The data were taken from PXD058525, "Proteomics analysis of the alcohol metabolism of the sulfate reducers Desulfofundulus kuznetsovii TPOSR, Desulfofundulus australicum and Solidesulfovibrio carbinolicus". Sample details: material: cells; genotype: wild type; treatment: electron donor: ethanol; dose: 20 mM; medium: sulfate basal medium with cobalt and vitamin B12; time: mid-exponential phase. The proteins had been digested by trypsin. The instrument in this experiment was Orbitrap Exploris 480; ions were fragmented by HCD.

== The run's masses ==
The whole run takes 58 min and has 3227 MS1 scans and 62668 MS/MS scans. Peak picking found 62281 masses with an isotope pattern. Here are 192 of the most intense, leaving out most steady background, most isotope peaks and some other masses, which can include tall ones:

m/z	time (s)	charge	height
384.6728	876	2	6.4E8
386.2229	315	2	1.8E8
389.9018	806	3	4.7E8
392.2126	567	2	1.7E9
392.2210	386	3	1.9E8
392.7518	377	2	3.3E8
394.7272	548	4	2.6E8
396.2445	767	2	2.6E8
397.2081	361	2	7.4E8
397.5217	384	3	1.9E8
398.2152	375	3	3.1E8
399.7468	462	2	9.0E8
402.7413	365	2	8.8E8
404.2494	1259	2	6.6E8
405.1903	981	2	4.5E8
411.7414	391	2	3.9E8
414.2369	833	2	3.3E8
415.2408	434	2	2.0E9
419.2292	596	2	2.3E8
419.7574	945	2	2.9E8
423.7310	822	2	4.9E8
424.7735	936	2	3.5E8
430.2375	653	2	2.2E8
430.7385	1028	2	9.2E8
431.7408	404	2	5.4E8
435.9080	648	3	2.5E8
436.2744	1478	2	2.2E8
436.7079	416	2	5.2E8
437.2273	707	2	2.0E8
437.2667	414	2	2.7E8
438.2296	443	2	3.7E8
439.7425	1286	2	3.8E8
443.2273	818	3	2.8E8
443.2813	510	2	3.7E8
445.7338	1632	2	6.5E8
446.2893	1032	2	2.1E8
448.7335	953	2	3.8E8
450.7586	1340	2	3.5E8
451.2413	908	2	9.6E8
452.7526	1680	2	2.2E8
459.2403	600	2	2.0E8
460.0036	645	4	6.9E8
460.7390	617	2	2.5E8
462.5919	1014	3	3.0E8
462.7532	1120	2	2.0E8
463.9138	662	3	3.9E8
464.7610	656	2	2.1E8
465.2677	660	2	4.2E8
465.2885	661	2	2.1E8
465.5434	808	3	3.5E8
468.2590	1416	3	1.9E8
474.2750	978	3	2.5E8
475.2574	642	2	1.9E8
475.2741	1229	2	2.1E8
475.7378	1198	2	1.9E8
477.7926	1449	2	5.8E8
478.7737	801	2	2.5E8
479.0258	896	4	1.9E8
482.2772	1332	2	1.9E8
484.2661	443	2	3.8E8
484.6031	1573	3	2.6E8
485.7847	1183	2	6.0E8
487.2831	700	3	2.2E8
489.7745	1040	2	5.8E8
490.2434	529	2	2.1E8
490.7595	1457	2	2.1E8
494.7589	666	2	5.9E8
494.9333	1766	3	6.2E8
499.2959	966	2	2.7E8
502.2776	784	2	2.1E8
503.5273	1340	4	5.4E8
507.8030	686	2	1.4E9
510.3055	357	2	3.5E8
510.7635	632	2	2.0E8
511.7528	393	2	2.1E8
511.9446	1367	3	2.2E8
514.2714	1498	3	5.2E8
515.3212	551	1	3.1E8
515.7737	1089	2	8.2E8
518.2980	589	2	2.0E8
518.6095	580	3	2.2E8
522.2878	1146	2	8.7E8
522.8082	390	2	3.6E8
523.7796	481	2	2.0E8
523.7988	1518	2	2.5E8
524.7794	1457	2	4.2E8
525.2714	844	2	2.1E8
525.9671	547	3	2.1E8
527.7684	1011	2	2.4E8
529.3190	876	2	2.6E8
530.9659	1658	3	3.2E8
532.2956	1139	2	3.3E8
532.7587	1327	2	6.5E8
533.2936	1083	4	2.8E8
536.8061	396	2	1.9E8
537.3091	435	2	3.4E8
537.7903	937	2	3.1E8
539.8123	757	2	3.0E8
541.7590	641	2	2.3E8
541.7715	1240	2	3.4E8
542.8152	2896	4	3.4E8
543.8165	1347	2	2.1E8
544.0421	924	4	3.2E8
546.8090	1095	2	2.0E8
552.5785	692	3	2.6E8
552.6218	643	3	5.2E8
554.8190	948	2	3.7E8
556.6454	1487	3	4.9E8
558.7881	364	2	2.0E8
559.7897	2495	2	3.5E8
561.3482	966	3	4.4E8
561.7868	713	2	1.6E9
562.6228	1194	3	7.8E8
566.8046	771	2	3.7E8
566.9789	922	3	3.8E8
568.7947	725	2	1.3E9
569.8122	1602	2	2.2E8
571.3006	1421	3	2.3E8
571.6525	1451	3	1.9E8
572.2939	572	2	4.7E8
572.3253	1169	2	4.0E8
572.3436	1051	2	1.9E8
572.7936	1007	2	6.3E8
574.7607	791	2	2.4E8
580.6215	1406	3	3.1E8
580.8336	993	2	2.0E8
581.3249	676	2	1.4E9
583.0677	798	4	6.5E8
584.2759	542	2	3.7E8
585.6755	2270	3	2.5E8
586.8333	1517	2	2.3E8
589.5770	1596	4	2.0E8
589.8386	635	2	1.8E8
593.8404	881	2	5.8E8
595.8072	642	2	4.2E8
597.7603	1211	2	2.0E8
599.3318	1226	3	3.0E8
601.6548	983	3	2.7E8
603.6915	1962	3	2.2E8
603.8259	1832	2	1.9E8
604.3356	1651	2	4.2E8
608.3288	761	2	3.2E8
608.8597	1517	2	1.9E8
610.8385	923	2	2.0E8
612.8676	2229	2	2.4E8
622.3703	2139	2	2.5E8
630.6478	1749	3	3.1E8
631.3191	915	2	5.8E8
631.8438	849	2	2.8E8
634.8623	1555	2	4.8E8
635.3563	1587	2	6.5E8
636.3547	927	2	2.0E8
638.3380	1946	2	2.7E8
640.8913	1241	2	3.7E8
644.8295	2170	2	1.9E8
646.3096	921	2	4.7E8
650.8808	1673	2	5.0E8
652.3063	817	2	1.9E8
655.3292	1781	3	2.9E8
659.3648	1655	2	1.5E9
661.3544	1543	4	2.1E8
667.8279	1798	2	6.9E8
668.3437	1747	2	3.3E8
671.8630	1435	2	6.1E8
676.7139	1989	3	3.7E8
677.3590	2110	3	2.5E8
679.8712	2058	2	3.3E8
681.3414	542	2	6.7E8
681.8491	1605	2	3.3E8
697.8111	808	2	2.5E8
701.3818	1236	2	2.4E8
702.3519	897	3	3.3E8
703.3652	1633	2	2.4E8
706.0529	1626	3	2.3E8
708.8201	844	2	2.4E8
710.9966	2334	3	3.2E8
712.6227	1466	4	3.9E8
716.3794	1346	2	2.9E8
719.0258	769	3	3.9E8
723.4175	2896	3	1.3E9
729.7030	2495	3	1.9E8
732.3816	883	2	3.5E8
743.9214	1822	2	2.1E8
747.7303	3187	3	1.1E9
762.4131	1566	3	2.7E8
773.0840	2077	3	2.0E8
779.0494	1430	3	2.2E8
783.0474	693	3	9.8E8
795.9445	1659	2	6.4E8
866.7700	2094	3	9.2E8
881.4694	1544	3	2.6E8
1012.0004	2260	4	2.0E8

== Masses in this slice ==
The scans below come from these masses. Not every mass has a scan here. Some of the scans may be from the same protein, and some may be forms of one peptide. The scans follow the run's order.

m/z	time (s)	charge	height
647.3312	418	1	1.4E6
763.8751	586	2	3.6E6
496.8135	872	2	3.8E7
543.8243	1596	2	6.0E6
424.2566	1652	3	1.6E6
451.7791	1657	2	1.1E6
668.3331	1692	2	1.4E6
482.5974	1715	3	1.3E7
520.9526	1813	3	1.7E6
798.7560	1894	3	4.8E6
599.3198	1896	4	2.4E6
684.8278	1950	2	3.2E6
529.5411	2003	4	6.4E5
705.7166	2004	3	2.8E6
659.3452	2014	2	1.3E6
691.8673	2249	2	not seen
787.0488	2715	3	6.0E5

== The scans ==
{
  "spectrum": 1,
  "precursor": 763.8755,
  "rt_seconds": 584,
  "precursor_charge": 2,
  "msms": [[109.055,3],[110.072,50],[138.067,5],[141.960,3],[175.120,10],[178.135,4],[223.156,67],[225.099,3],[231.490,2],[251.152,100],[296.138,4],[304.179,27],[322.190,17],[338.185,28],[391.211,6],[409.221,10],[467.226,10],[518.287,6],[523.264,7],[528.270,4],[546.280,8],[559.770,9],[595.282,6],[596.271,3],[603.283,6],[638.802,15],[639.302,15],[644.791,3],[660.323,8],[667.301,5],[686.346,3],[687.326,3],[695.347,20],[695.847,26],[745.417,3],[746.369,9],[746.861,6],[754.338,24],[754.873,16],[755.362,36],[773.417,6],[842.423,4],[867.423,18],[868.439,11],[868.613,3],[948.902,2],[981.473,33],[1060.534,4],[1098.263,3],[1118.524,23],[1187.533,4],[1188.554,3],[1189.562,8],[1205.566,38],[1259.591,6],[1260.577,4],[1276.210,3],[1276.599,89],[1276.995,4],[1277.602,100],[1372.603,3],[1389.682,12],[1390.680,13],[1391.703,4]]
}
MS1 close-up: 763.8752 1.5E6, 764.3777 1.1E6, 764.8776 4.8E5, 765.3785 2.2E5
Candidate sequences:
- HLASHNLSAEEYR, 99%
From: Transcriptional regulator (C3Y92_02295, A0A4P6HGE6, Solidesulfovibrio carbinolicus)
Fragment ions: 110.07 imm H, 175.12 y1+, 223.16 a2+, 225.10 int. SH, 251.15 b2+, 296.14 int. ASH, 304.18 b3-H2O+, 322.19 b3+, 338.19 y2+, 391.21 b4-H2O+, 409.22 b4+, 467.23 y3+, 518.29 a5+, 528.27 b5-H2O+, 546.28 b5+, 559.77 y9++, 595.28 b11++, 596.27 y4+, 603.28 y10++, 638.80 y11++, 639.30 y11++ 13C, 660.32 b6+, 667.30 y5+, 686.35 y12-H2O++, 695.35 y12++, 695.85 y12++ 13C, 745.42 a7+, 754.34 y6+, 754.87 parent-H2O++, 755.36 parent-NH3++, 773.42 b7+, 842.42 b8-H2O+, 867.42 y7+, 981.47 y8+, 1060.53 b10+, 1118.52 y9+, 1187.53 y10-H2O+, 1189.56 b11+, 1205.57 y10+, 1276.60 y11+, 1277.60 y11+ 13C, 1389.68 y12+, 1390.68 y12+ 13C

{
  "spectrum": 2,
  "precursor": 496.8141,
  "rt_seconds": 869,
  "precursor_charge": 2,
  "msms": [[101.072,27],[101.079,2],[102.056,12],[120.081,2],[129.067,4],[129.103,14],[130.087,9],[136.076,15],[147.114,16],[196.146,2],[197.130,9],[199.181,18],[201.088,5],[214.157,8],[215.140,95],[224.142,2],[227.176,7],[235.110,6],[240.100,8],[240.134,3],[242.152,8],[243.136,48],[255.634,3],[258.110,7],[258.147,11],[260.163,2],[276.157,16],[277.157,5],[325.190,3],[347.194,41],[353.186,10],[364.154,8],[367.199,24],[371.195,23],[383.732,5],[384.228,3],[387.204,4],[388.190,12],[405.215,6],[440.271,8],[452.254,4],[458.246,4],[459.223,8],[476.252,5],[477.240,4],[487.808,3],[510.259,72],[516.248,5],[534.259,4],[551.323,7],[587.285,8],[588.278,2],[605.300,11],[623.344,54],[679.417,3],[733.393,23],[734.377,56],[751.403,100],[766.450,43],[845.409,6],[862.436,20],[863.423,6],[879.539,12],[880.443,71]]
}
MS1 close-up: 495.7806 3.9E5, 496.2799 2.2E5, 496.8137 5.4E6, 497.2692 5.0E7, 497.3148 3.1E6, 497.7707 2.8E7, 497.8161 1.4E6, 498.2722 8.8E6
Candidate sequences:
- ILSKVTGFK, 90%
From: Sulfurtransferase TusE (C3Y92_13645, A0A4P6HS79, Solidesulfovibrio carbinolicus)
Fragment ions: 120.08 imm F, 129.10 y1-H2O+, 130.09 y1-NH3+, 147.11 y1+, 199.18 a2+, 227.18 b2+, 277.16 y2-NH3+, 383.73 y7++, 440.27 y8++, 452.25 y4+, 487.81 parent-H2O++, 551.32 y5+, 679.42 y6+, 766.45 y7+, 879.54 y8+

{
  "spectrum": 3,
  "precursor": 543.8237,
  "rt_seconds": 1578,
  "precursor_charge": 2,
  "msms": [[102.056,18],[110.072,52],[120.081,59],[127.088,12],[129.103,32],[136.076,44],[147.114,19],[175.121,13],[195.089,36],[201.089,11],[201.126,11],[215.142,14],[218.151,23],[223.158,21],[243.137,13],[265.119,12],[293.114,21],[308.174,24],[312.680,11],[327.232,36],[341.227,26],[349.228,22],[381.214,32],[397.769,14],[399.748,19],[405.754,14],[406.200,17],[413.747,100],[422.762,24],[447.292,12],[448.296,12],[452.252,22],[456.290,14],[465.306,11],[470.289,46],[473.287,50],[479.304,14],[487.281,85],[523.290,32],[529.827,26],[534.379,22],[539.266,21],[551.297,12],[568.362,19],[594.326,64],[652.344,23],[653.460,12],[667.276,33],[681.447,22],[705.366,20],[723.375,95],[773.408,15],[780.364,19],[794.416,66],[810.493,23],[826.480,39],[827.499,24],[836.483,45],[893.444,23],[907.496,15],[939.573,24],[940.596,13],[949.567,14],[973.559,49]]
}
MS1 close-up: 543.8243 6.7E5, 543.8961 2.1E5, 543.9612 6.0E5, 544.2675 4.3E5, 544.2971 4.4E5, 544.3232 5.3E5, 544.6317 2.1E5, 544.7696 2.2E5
Candidate sequences: no peptide assigned

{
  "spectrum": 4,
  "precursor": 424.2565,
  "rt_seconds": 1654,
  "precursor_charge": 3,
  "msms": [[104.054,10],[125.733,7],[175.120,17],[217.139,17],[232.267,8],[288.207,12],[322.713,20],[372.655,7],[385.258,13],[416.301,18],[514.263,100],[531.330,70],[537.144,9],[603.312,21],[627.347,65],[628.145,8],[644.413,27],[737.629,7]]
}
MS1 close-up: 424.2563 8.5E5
Candidate sequences:
- RLEDILDKIR, 99%
From: histidine kinase (C3Y92_04550, A0A4P6HKX0, Solidesulfovibrio carbinolicus)
Fragment ions: 175.12 y1+, 288.21 y2+, 322.71 y5++, 416.30 y3+, 514.26 b4+, 531.33 y4+, 627.35 b5+, 644.41 y5+

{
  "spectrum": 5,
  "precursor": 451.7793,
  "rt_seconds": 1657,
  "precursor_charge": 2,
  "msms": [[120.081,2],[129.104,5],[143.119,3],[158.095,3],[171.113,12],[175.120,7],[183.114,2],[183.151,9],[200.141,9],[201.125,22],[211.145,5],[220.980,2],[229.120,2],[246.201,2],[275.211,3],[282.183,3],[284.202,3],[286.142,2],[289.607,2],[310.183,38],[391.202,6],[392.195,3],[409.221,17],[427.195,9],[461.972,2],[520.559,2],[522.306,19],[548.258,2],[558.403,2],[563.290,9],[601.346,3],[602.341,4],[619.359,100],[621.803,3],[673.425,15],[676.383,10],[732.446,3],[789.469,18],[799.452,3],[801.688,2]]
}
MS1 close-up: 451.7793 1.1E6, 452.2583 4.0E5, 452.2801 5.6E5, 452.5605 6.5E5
Candidate sequences:
- LGLPLAYR, 99%
From: histidine kinase (C3Y92_04550, A0A4P6HKX0, Solidesulfovibrio carbinolicus)
Fragment ions: 143.12 a2+, 158.10 y1-NH3+, 171.11 b2+, 175.12 y1+, 183.15 int. LP-CO, 211.15 int. LP, 282.18 int. PLA, 284.20 b3+, 310.18 y5++, 392.20 y3-NH3+, 409.22 y3+, 522.31 y4+, 602.34 y5-NH3+, 619.36 y5+, 732.45 y6+, 789.47 y7+

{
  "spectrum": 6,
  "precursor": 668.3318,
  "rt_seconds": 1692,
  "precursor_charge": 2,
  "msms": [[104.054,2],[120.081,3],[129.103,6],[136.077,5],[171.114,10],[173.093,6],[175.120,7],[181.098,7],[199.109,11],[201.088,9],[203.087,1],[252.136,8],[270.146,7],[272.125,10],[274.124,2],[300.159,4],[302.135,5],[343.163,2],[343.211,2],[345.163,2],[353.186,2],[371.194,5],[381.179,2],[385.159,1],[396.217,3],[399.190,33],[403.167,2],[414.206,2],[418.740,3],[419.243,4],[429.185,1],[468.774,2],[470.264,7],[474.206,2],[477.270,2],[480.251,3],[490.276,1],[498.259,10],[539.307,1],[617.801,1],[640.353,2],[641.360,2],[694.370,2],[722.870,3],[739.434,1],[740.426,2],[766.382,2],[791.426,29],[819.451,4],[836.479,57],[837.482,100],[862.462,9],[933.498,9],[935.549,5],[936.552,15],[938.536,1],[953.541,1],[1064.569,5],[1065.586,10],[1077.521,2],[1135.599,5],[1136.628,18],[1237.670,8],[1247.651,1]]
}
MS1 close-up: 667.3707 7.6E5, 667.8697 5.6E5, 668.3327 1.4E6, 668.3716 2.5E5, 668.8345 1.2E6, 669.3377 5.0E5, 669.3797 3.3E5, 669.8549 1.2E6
Candidate sequences:
- AEAMAAPGFFPAR, 99%
From: histidine kinase (C3Y92_04550, A0A4P6HKX0, Solidesulfovibrio carbinolicus)
Fragment ions: 104.05 imm M, 120.08 imm F, 173.09 a2+, 175.12 y1+, 201.09 b2+, 272.13 b3+, 343.21 y3+, 385.16 b4-H2O+, 396.22 y7++, 403.17 b4+, 474.21 b5+, 490.28 y4+, 694.37 y6+, 791.43 y7+, 862.46 y8+, 933.50 y9+

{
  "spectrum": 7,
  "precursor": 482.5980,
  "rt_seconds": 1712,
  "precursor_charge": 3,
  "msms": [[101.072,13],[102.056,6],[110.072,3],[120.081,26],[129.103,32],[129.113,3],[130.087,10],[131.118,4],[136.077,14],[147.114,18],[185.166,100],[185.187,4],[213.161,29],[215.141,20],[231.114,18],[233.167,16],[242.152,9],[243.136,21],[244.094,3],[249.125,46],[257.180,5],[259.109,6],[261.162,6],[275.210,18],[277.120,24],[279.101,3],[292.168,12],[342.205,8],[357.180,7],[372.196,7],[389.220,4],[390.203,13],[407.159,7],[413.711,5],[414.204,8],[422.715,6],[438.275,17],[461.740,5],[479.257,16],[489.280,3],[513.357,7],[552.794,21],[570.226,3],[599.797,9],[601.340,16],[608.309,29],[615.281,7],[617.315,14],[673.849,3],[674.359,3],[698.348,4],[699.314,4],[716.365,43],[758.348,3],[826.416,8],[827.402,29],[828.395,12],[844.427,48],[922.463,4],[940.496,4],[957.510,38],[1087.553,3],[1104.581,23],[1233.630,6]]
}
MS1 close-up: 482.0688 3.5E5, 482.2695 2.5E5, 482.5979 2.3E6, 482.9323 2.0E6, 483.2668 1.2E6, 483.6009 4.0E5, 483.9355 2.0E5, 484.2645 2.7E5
Candidate sequences:
- VIEFLQDYYKK, 99%
From: Sulfurtransferase TusE (C3Y92_13645, A0A4P6HS79, Solidesulfovibrio carbinolicus)
Fragment ions: 101.07 imm Q, 102.06 imm E, 120.08 imm F, 129.10 y1-H2O+, 130.09 y1-NH3+, 136.08 imm Y, 147.11 y1+, 185.17 a2+, 213.16 b2+, 215.14 int. IE-CO, 233.17 int. FL-CO, 242.15 int. LQ, 243.14 int. IE, 244.09 int. QD, 249.13 int. EF-CO, 259.11 int. EF-H2O, 261.16 int. FL, 275.21 y2+, 277.12 int. EF, 279.10 int. DY, 292.17 int. YK, 342.21 b3+, 357.18 int. LQD, 372.20 int. IEF-H2O, 389.22 int. FLQ, 390.20 int. IEF, 407.16 int. QDY, 413.71 y6-H2O++, 414.20 y6-NH3++, 422.72 y6++, 438.28 y3+, 479.26 y7++, 489.28 b4+, 552.79 y8++, 570.23 int. QDYY, 601.34 y4+, 608.31 y9-H2O++, 617.32 y9++, 698.35 y5-H2O+, 716.37 y5+, 826.42 y6-H2O+, 827.40 y6-NH3+, 844.43 y6+, 957.51 y7+, 1087.55 y8-NH3+, 1104.58 y8+, 1233.63 y9+

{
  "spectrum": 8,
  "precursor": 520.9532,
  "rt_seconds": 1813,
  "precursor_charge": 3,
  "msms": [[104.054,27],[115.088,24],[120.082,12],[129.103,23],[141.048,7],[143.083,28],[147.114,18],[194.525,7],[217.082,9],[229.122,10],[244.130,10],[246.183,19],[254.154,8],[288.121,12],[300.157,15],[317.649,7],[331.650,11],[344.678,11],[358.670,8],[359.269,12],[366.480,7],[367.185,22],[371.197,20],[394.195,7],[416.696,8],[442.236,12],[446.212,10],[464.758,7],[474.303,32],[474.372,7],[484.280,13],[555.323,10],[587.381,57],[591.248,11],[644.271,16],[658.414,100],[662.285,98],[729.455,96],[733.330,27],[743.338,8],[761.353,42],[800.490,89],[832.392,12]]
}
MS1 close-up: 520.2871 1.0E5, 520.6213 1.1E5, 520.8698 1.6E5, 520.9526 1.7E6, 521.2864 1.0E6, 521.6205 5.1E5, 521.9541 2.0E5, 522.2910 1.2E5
Candidate sequences:
- MDKSEAVAAALDIVK, 99%
From: Transcriptional regulator (C3Y92_02295, A0A4P6HGE6, Solidesulfovibrio carbinolicus)
Fragment ions: 104.05 imm M, 115.09 int. AA-CO, 129.10 y1-H2O+, 143.08 int. AA, 147.11 y1+, 217.08 int. SE, 244.13 int. DK, 246.18 y2+, 288.12 int. SEA, 300.16 int. EAV, 331.65 b6++, 359.27 y3+, 371.20 int. EAVA, 416.70 b8++, 587.38 y5+, 591.25 b5+, 644.27 b6-H2O+, 658.41 y6+, 662.29 b6+, 729.46 y7+, 743.34 b7-H2O+, 761.35 b7+, 800.49 y8+, 832.39 b8+

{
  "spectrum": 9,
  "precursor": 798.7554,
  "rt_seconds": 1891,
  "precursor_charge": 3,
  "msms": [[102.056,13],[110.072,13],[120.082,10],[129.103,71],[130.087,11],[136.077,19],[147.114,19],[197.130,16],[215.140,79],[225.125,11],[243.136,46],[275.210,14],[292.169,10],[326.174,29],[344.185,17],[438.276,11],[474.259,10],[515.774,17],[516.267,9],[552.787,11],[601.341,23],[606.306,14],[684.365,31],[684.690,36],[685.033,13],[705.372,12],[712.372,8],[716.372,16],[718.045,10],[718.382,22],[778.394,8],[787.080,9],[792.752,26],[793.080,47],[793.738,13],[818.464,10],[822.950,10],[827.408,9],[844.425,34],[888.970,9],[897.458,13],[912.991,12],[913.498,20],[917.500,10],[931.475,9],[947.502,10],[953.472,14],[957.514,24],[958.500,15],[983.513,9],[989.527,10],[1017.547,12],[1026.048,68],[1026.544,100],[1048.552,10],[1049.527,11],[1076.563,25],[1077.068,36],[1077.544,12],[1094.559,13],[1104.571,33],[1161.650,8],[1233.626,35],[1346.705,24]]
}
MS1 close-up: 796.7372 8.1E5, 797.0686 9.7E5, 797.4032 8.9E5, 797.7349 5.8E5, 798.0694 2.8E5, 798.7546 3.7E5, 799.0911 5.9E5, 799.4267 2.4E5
Against scan 7, this peptide measures about 948.47 Da heavier. Shared peaks include scan 7's y3+, y4+, y5+, y6+, y7+, y8+, y8++ and y9+. Moved by the same mass: scan 7's b2+ to 1161.65 (b10+ here).
Candidate sequences:
- ELTPEHNKVIEFLQDYYKK, 99%
From: Sulfurtransferase TusE (C3Y92_13645, A0A4P6HS79, Solidesulfovibrio carbinolicus)
Fragment ions: 102.06 a1+, 110.07 imm H, 120.08 imm F, 129.10 y1-H2O+, 130.09 y1-NH3+, 136.08 imm Y, 147.11 y1+, 215.14 a2+, 225.13 b2-H2O+, 243.14 b2+, 275.21 y2+, 292.17 int. YK, 326.17 b3-H2O+, 344.19 b3+, 438.28 y3+, 515.77 b9-H2O++, 516.27 b9-NH3++, 552.79 y8++, 601.34 y4+, 606.31 int. PEHNK, 684.37 y16+++, 705.37 int. PEHNKV, 716.37 y5+, 718.05 y17+++, 718.38 y17+++ 13C, 792.75 parent-H2O+++, 793.08 parent-NH3+++, 827.41 y6-NH3+, 844.43 y6+, 897.46 b15++, 912.99 y14++, 913.50 y14++ 13C, 931.48 b8-H2O+, 957.51 y7+, 1026.05 y16++, 1026.54 y16++ 13C, 1048.55 b9+, 1076.56 y17++, 1077.07 y17++ 13C, 1104.57 y8+, 1161.65 b10+, 1233.63 y9+, 1346.71 y10+

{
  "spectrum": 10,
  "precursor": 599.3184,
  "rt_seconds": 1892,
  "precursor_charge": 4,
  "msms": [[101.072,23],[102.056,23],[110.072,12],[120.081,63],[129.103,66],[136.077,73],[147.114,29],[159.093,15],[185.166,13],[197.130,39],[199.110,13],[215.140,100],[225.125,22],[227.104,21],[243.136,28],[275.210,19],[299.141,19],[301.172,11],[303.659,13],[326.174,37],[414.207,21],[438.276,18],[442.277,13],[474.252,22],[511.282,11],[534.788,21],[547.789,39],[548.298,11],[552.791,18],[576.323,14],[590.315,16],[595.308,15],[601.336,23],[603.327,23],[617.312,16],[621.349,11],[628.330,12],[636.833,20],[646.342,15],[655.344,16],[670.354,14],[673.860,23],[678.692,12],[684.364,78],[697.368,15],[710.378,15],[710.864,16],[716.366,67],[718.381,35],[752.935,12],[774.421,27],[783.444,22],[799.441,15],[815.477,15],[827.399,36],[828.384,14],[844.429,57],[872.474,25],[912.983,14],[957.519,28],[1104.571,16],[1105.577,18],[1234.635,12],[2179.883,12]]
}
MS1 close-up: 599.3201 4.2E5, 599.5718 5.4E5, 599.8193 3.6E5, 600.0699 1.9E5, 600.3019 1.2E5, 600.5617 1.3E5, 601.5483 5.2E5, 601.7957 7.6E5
The same neutral mass as scan 9, at another charge and at about the same time. The peaks in common include scan 9's y4+, y5+, y6+, y7+, y8+, y8++, y14++ and y16+++.
Candidate sequences:
- ELTPEHNKVIEFLQDYYKK, 99%
From: Sulfurtransferase TusE (C3Y92_13645, A0A4P6HS79, Solidesulfovibrio carbinolicus)
Fragment ions: 101.07 imm Q, 102.06 a1+, 110.07 imm H, 120.08 imm F, 129.10 y1-H2O+, 136.08 imm Y, 147.11 y1+, 199.11 int. TP, 215.14 a2+, 225.13 b2-H2O+, 227.10 int. PE, 243.14 b2+, 275.21 y2+, 301.17 y4++, 326.17 b3-H2O+, 414.21 y6-NH3++, 438.28 y3+, 552.79 y8++, 601.34 y4+, 617.31 y9++, 636.83 b11-H2O++, 673.86 y10++, 684.36 y16+++, 710.38 b12-H2O++, 710.86 b12-NH3++, 716.37 y5+, 827.40 y6-NH3+, 844.43 y6+, 912.98 y14++, 957.52 y7+, 1104.57 y8+, 1105.58 y8+ 13C

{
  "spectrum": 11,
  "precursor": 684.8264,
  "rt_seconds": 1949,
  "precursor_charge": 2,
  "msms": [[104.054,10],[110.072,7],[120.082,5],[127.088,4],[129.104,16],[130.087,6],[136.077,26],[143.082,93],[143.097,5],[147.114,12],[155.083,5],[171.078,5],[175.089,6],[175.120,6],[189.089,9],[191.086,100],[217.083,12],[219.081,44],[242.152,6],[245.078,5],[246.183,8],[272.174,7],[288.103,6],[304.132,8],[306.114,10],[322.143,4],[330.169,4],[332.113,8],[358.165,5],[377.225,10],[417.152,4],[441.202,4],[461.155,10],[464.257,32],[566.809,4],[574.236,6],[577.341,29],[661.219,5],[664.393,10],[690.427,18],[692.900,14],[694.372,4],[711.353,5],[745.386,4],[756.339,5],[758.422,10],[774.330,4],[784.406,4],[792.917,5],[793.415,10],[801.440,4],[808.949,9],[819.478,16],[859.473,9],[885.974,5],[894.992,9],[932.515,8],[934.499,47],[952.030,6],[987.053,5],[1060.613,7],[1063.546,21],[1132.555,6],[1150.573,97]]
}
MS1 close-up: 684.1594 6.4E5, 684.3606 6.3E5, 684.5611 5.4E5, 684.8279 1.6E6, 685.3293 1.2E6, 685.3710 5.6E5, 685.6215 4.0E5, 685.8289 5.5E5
Candidate sequences:
- SMSEDEILSMVK, 99%
From: Transcriptional regulator (C3Y92_02295, A0A4P6HGE6, Solidesulfovibrio carbinolicus)
Fragment ions: 104.05 imm M, 129.10 y1-H2O+, 130.09 y1-NH3+, 147.11 y1+, 189.09 int. SE-CO, 191.09 a2+, 217.08 int. SE, 219.08 b2+, 245.08 int. ED, 246.18 y2+, 288.10 b3-H2O+, 306.11 b3+, 332.11 int. SED, 358.17 int. DEI, 377.23 y3+, 417.15 b4-H2O+, 461.16 int. SEDE, 464.26 y4+, 577.34 y5+, 661.22 b6-H2O+, 690.43 y6+, 819.48 y7+, 934.50 y8+, 1063.55 y9+, 1132.56 y10-H2O+, 1150.57 y10+

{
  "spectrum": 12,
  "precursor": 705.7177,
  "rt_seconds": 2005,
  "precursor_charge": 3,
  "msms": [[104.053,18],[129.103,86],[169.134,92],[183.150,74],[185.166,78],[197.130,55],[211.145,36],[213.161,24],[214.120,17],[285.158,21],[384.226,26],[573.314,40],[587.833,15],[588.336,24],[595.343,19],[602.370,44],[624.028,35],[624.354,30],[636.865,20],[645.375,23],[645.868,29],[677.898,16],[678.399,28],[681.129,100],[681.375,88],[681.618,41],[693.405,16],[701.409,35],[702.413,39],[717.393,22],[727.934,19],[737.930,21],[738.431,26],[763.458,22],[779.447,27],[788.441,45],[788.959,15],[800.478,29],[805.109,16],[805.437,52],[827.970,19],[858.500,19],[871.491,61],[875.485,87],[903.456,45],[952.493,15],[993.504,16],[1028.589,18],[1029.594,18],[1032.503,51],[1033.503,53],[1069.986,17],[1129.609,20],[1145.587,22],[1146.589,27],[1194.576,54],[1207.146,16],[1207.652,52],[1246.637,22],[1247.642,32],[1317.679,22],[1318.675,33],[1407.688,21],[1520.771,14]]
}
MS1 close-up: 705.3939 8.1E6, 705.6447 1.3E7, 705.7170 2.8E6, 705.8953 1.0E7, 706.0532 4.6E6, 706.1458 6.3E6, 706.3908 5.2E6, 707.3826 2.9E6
Candidate sequences:
- MDKSEAVAAALDIVKAQAGAR, 90%
From: Transcriptional regulator (C3Y92_02295, A0A4P6HGE6, Solidesulfovibrio carbinolicus)
Fragment ions: 104.05 imm M, 573.31 y6+, 677.90 y14++, 701.41 y7+, 800.48 y8+, 1028.59 y10+, 1029.59 y10+ 13C
Probably mixed in: VPPIPGRELAGVTTLATLEDADGLREK (4+, m/z 705.39): 197.13 b2+, 717.39 y6+, 903.46 y8+, 1032.50 y9+, 1145.59 y10+, 1246.64 y11+, 1317.68 y12+

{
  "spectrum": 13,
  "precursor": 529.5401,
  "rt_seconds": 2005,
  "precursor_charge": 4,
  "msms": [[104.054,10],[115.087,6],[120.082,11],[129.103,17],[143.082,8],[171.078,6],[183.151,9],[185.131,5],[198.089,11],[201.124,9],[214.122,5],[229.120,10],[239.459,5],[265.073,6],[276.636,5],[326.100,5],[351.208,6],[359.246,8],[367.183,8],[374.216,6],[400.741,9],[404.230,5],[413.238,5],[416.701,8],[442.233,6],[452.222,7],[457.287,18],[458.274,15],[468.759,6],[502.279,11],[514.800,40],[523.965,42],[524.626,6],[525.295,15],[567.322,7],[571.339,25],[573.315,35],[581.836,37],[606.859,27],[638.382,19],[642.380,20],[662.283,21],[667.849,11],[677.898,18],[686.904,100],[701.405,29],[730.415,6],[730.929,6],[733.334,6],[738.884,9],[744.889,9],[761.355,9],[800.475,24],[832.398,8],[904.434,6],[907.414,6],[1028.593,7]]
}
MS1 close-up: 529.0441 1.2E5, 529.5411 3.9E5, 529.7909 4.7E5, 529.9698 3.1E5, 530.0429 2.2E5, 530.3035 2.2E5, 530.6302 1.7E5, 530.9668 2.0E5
Same neutral mass as scan 12, at another charge and at about the same time. Shared peaks include that scan's y6+, y7+, y8+, y10+ and y14++.
Candidate sequences:
- MDKSEAVAAALDIVKAQAGAR, 99%
From: Transcriptional regulator (C3Y92_02295, A0A4P6HGE6, Solidesulfovibrio carbinolicus)
Fragment ions: 104.05 imm M, 115.09 int. AA-CO, 143.08 int. AA, 185.13 int. AL, 201.12 int. LD-CO, 214.12 int. AAA, 229.12 int. LD, 351.21 y7++, 374.22 y4+, 400.74 y8++, 416.70 b8++, 452.22 b9++, 457.29 y9++, 502.28 y5+, 514.80 y10++, 571.34 y11++, 573.32 y6+, 606.86 y12++, 642.38 y13++, 662.28 b6+, 677.90 y14++, 701.41 y7+, 761.36 b7+, 800.48 y8+, 832.40 b8+, 1028.59 y10+

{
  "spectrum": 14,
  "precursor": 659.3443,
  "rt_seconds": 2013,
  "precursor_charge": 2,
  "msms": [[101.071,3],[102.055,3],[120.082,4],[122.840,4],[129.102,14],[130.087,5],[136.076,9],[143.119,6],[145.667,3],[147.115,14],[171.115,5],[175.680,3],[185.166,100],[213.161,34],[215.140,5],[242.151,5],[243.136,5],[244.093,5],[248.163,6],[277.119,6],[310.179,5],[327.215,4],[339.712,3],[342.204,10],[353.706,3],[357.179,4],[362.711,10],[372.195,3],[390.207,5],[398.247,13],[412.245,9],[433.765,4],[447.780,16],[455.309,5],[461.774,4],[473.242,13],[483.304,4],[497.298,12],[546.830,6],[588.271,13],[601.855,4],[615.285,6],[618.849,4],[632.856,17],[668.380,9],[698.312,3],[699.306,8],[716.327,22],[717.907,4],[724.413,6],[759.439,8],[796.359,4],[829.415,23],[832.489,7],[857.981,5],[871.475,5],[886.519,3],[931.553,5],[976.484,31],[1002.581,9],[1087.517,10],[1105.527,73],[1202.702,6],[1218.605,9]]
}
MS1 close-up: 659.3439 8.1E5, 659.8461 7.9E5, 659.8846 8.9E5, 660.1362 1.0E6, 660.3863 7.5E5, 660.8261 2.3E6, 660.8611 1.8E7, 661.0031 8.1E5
Against scan 7, this peptide measures about 128.10 Da lighter. Shared peaks include that scan's b2+, b3+ and y1+. Shifted by that mass: that scan's y3+ to 310.18 (y2+ here), y4+ to 473.24 (y3+ here), y5+ to 588.27 (y4+ here), y6+ to 716.33 (y5+ here), y7+ to 829.42 (y6+ here).
Candidate sequences:
- VIEFLQDYYK, 99%
From: Sulfurtransferase TusE (C3Y92_13645, A0A4P6HS79, Solidesulfovibrio carbinolicus)
Fragment ions: 101.07 imm Q, 102.06 imm E, 120.08 imm F, 129.10 y1-H2O+, 130.09 y1-NH3+, 136.08 imm Y, 147.12 y1+, 185.17 a2+, 213.16 b2+, 215.14 int. IE-CO, 242.15 int. LQ, 243.14 int. IE, 244.09 int. QD, 277.12 int. EF, 310.18 y2+, 342.20 b3+, 357.18 int. LQD, 372.20 int. IEF-H2O, 390.21 int. IEF, 473.24 y3+, 588.27 y4+, 698.31 y5-H2O+, 699.31 y5-NH3+, 716.33 y5+, 829.42 y6+, 976.48 y7+, 1087.52 y8-H2O+, 1105.53 y8+, 1218.61 y9+
Probably mixed in: RVAKPGDVVAVGDAVTVAVKDIDLTK (4+, m/z 659.89): 248.16 y2+, 327.22 b3+, 455.31 b4+, 724.41 b7+, 931.55 y8+, 1202.70 y11+

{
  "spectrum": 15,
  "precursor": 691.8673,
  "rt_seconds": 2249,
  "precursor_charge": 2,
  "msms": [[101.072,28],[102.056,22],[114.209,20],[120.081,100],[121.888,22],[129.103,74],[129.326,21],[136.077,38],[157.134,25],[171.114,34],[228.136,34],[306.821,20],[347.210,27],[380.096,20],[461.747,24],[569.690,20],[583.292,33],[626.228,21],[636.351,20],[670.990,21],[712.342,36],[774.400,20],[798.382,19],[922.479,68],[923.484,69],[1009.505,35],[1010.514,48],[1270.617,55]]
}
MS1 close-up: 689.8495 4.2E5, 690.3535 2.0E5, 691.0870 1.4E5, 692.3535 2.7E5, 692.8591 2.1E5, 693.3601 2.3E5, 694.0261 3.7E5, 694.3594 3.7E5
Candidate sequences: no reliable match

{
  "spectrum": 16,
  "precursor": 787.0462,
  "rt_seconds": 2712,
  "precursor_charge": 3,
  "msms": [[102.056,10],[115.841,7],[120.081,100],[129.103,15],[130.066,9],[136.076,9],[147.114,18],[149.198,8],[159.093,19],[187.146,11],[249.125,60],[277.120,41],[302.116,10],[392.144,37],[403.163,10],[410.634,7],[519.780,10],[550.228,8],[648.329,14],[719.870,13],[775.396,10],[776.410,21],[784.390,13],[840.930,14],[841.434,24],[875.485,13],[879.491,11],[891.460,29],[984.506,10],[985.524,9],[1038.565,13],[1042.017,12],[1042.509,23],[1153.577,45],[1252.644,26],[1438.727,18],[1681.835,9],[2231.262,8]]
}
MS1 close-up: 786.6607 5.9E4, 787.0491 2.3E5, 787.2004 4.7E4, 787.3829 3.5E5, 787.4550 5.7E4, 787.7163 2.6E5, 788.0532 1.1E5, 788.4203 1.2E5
Candidate sequences:
- FEDWTLEWVDYVKDSEGIK, 99%
From: Sulfurtransferase TusE (C3Y92_13645, A0A4P6HS79, Solidesulfovibrio carbinolicus)
Fragment ions: 102.06 imm E, 120.08 imm F, 129.10 y1-H2O+, 136.08 imm Y, 147.11 y1+, 159.09 imm W, 249.13 a2+, 277.12 b2+, 302.12 int. DW, 392.14 b3+, 403.16 int. DWT, 519.78 y9++, 648.33 y6+, 719.87 y12++, 775.40 y13-H2O++, 776.41 y7+, 784.39 y13++, 840.93 y14++, 841.43 y14++ 13C, 875.49 y8+, 891.46 y15++, 984.51 y16++, 1038.57 y9+, 1042.02 y17++, 1153.58 y10+, 1252.64 y11+, 1438.73 y12+

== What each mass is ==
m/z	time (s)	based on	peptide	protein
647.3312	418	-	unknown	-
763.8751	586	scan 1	HLASHNLSAEEYR	Transcriptional regulator (A0A4P6HGE6)
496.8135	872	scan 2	ILSKVTGFK	Sulfurtransferase TusE (A0A4P6HS79)
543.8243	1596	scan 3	unknown	-
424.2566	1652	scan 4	RLEDILDKIR	histidine kinase (A0A4P6HKX0)
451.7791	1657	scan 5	LGLPLAYR	histidine kinase (A0A4P6HKX0)
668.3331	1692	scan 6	AEAMAAPGFFPAR	histidine kinase (A0A4P6HKX0)
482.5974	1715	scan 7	VIEFLQDYYKK	Sulfurtransferase TusE (A0A4P6HS79)
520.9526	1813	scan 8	MDKSEAVAAALDIVK	Transcriptional regulator (A0A4P6HGE6)
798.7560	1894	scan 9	ELTPEHNKVIEFLQDYYKK	Sulfurtransferase TusE (A0A4P6HS79)
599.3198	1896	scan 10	ELTPEHNKVIEFLQDYYKK	Sulfurtransferase TusE (A0A4P6HS79)
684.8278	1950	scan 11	SMSEDEILSMVK	Transcriptional regulator (A0A4P6HGE6)
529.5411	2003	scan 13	MDKSEAVAAALDIVKAQAGAR	Transcriptional regulator (A0A4P6HGE6)
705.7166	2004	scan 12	MDKSEAVAAALDIVKAQAGAR	Transcriptional regulator (A0A4P6HGE6)
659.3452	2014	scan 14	VIEFLQDYYK	Sulfurtransferase TusE (A0A4P6HS79)
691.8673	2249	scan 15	unknown	-
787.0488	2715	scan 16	FEDWTLEWVDYVKDSEGIK	Sulfurtransferase TusE (A0A4P6HS79)

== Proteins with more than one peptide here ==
- Scans 1, 8, 11, 12 and 13: 4 peptides of Transcriptional regulator (C3Y92_02295, A0A4P6HGE6, Solidesulfovibrio carbinolicus). These scans cover residues 1-33 and 86-98 of its 140 residues.
- Scans 2, 7, 9, 10, 14 and 16: 5 peptides of Sulfurtransferase TusE (C3Y92_13645, A0A4P6HS79, Solidesulfovibrio carbinolicus). These scans cover residues 22-59 and 68-76 of its 105 residues.
- Scans 4, 5 and 6: 3 peptides of histidine kinase (C3Y92_04550, A0A4P6HKX0, Solidesulfovibrio carbinolicus). These scans cover residues 174-186, 315-324 and 440-447 of its 513 residues.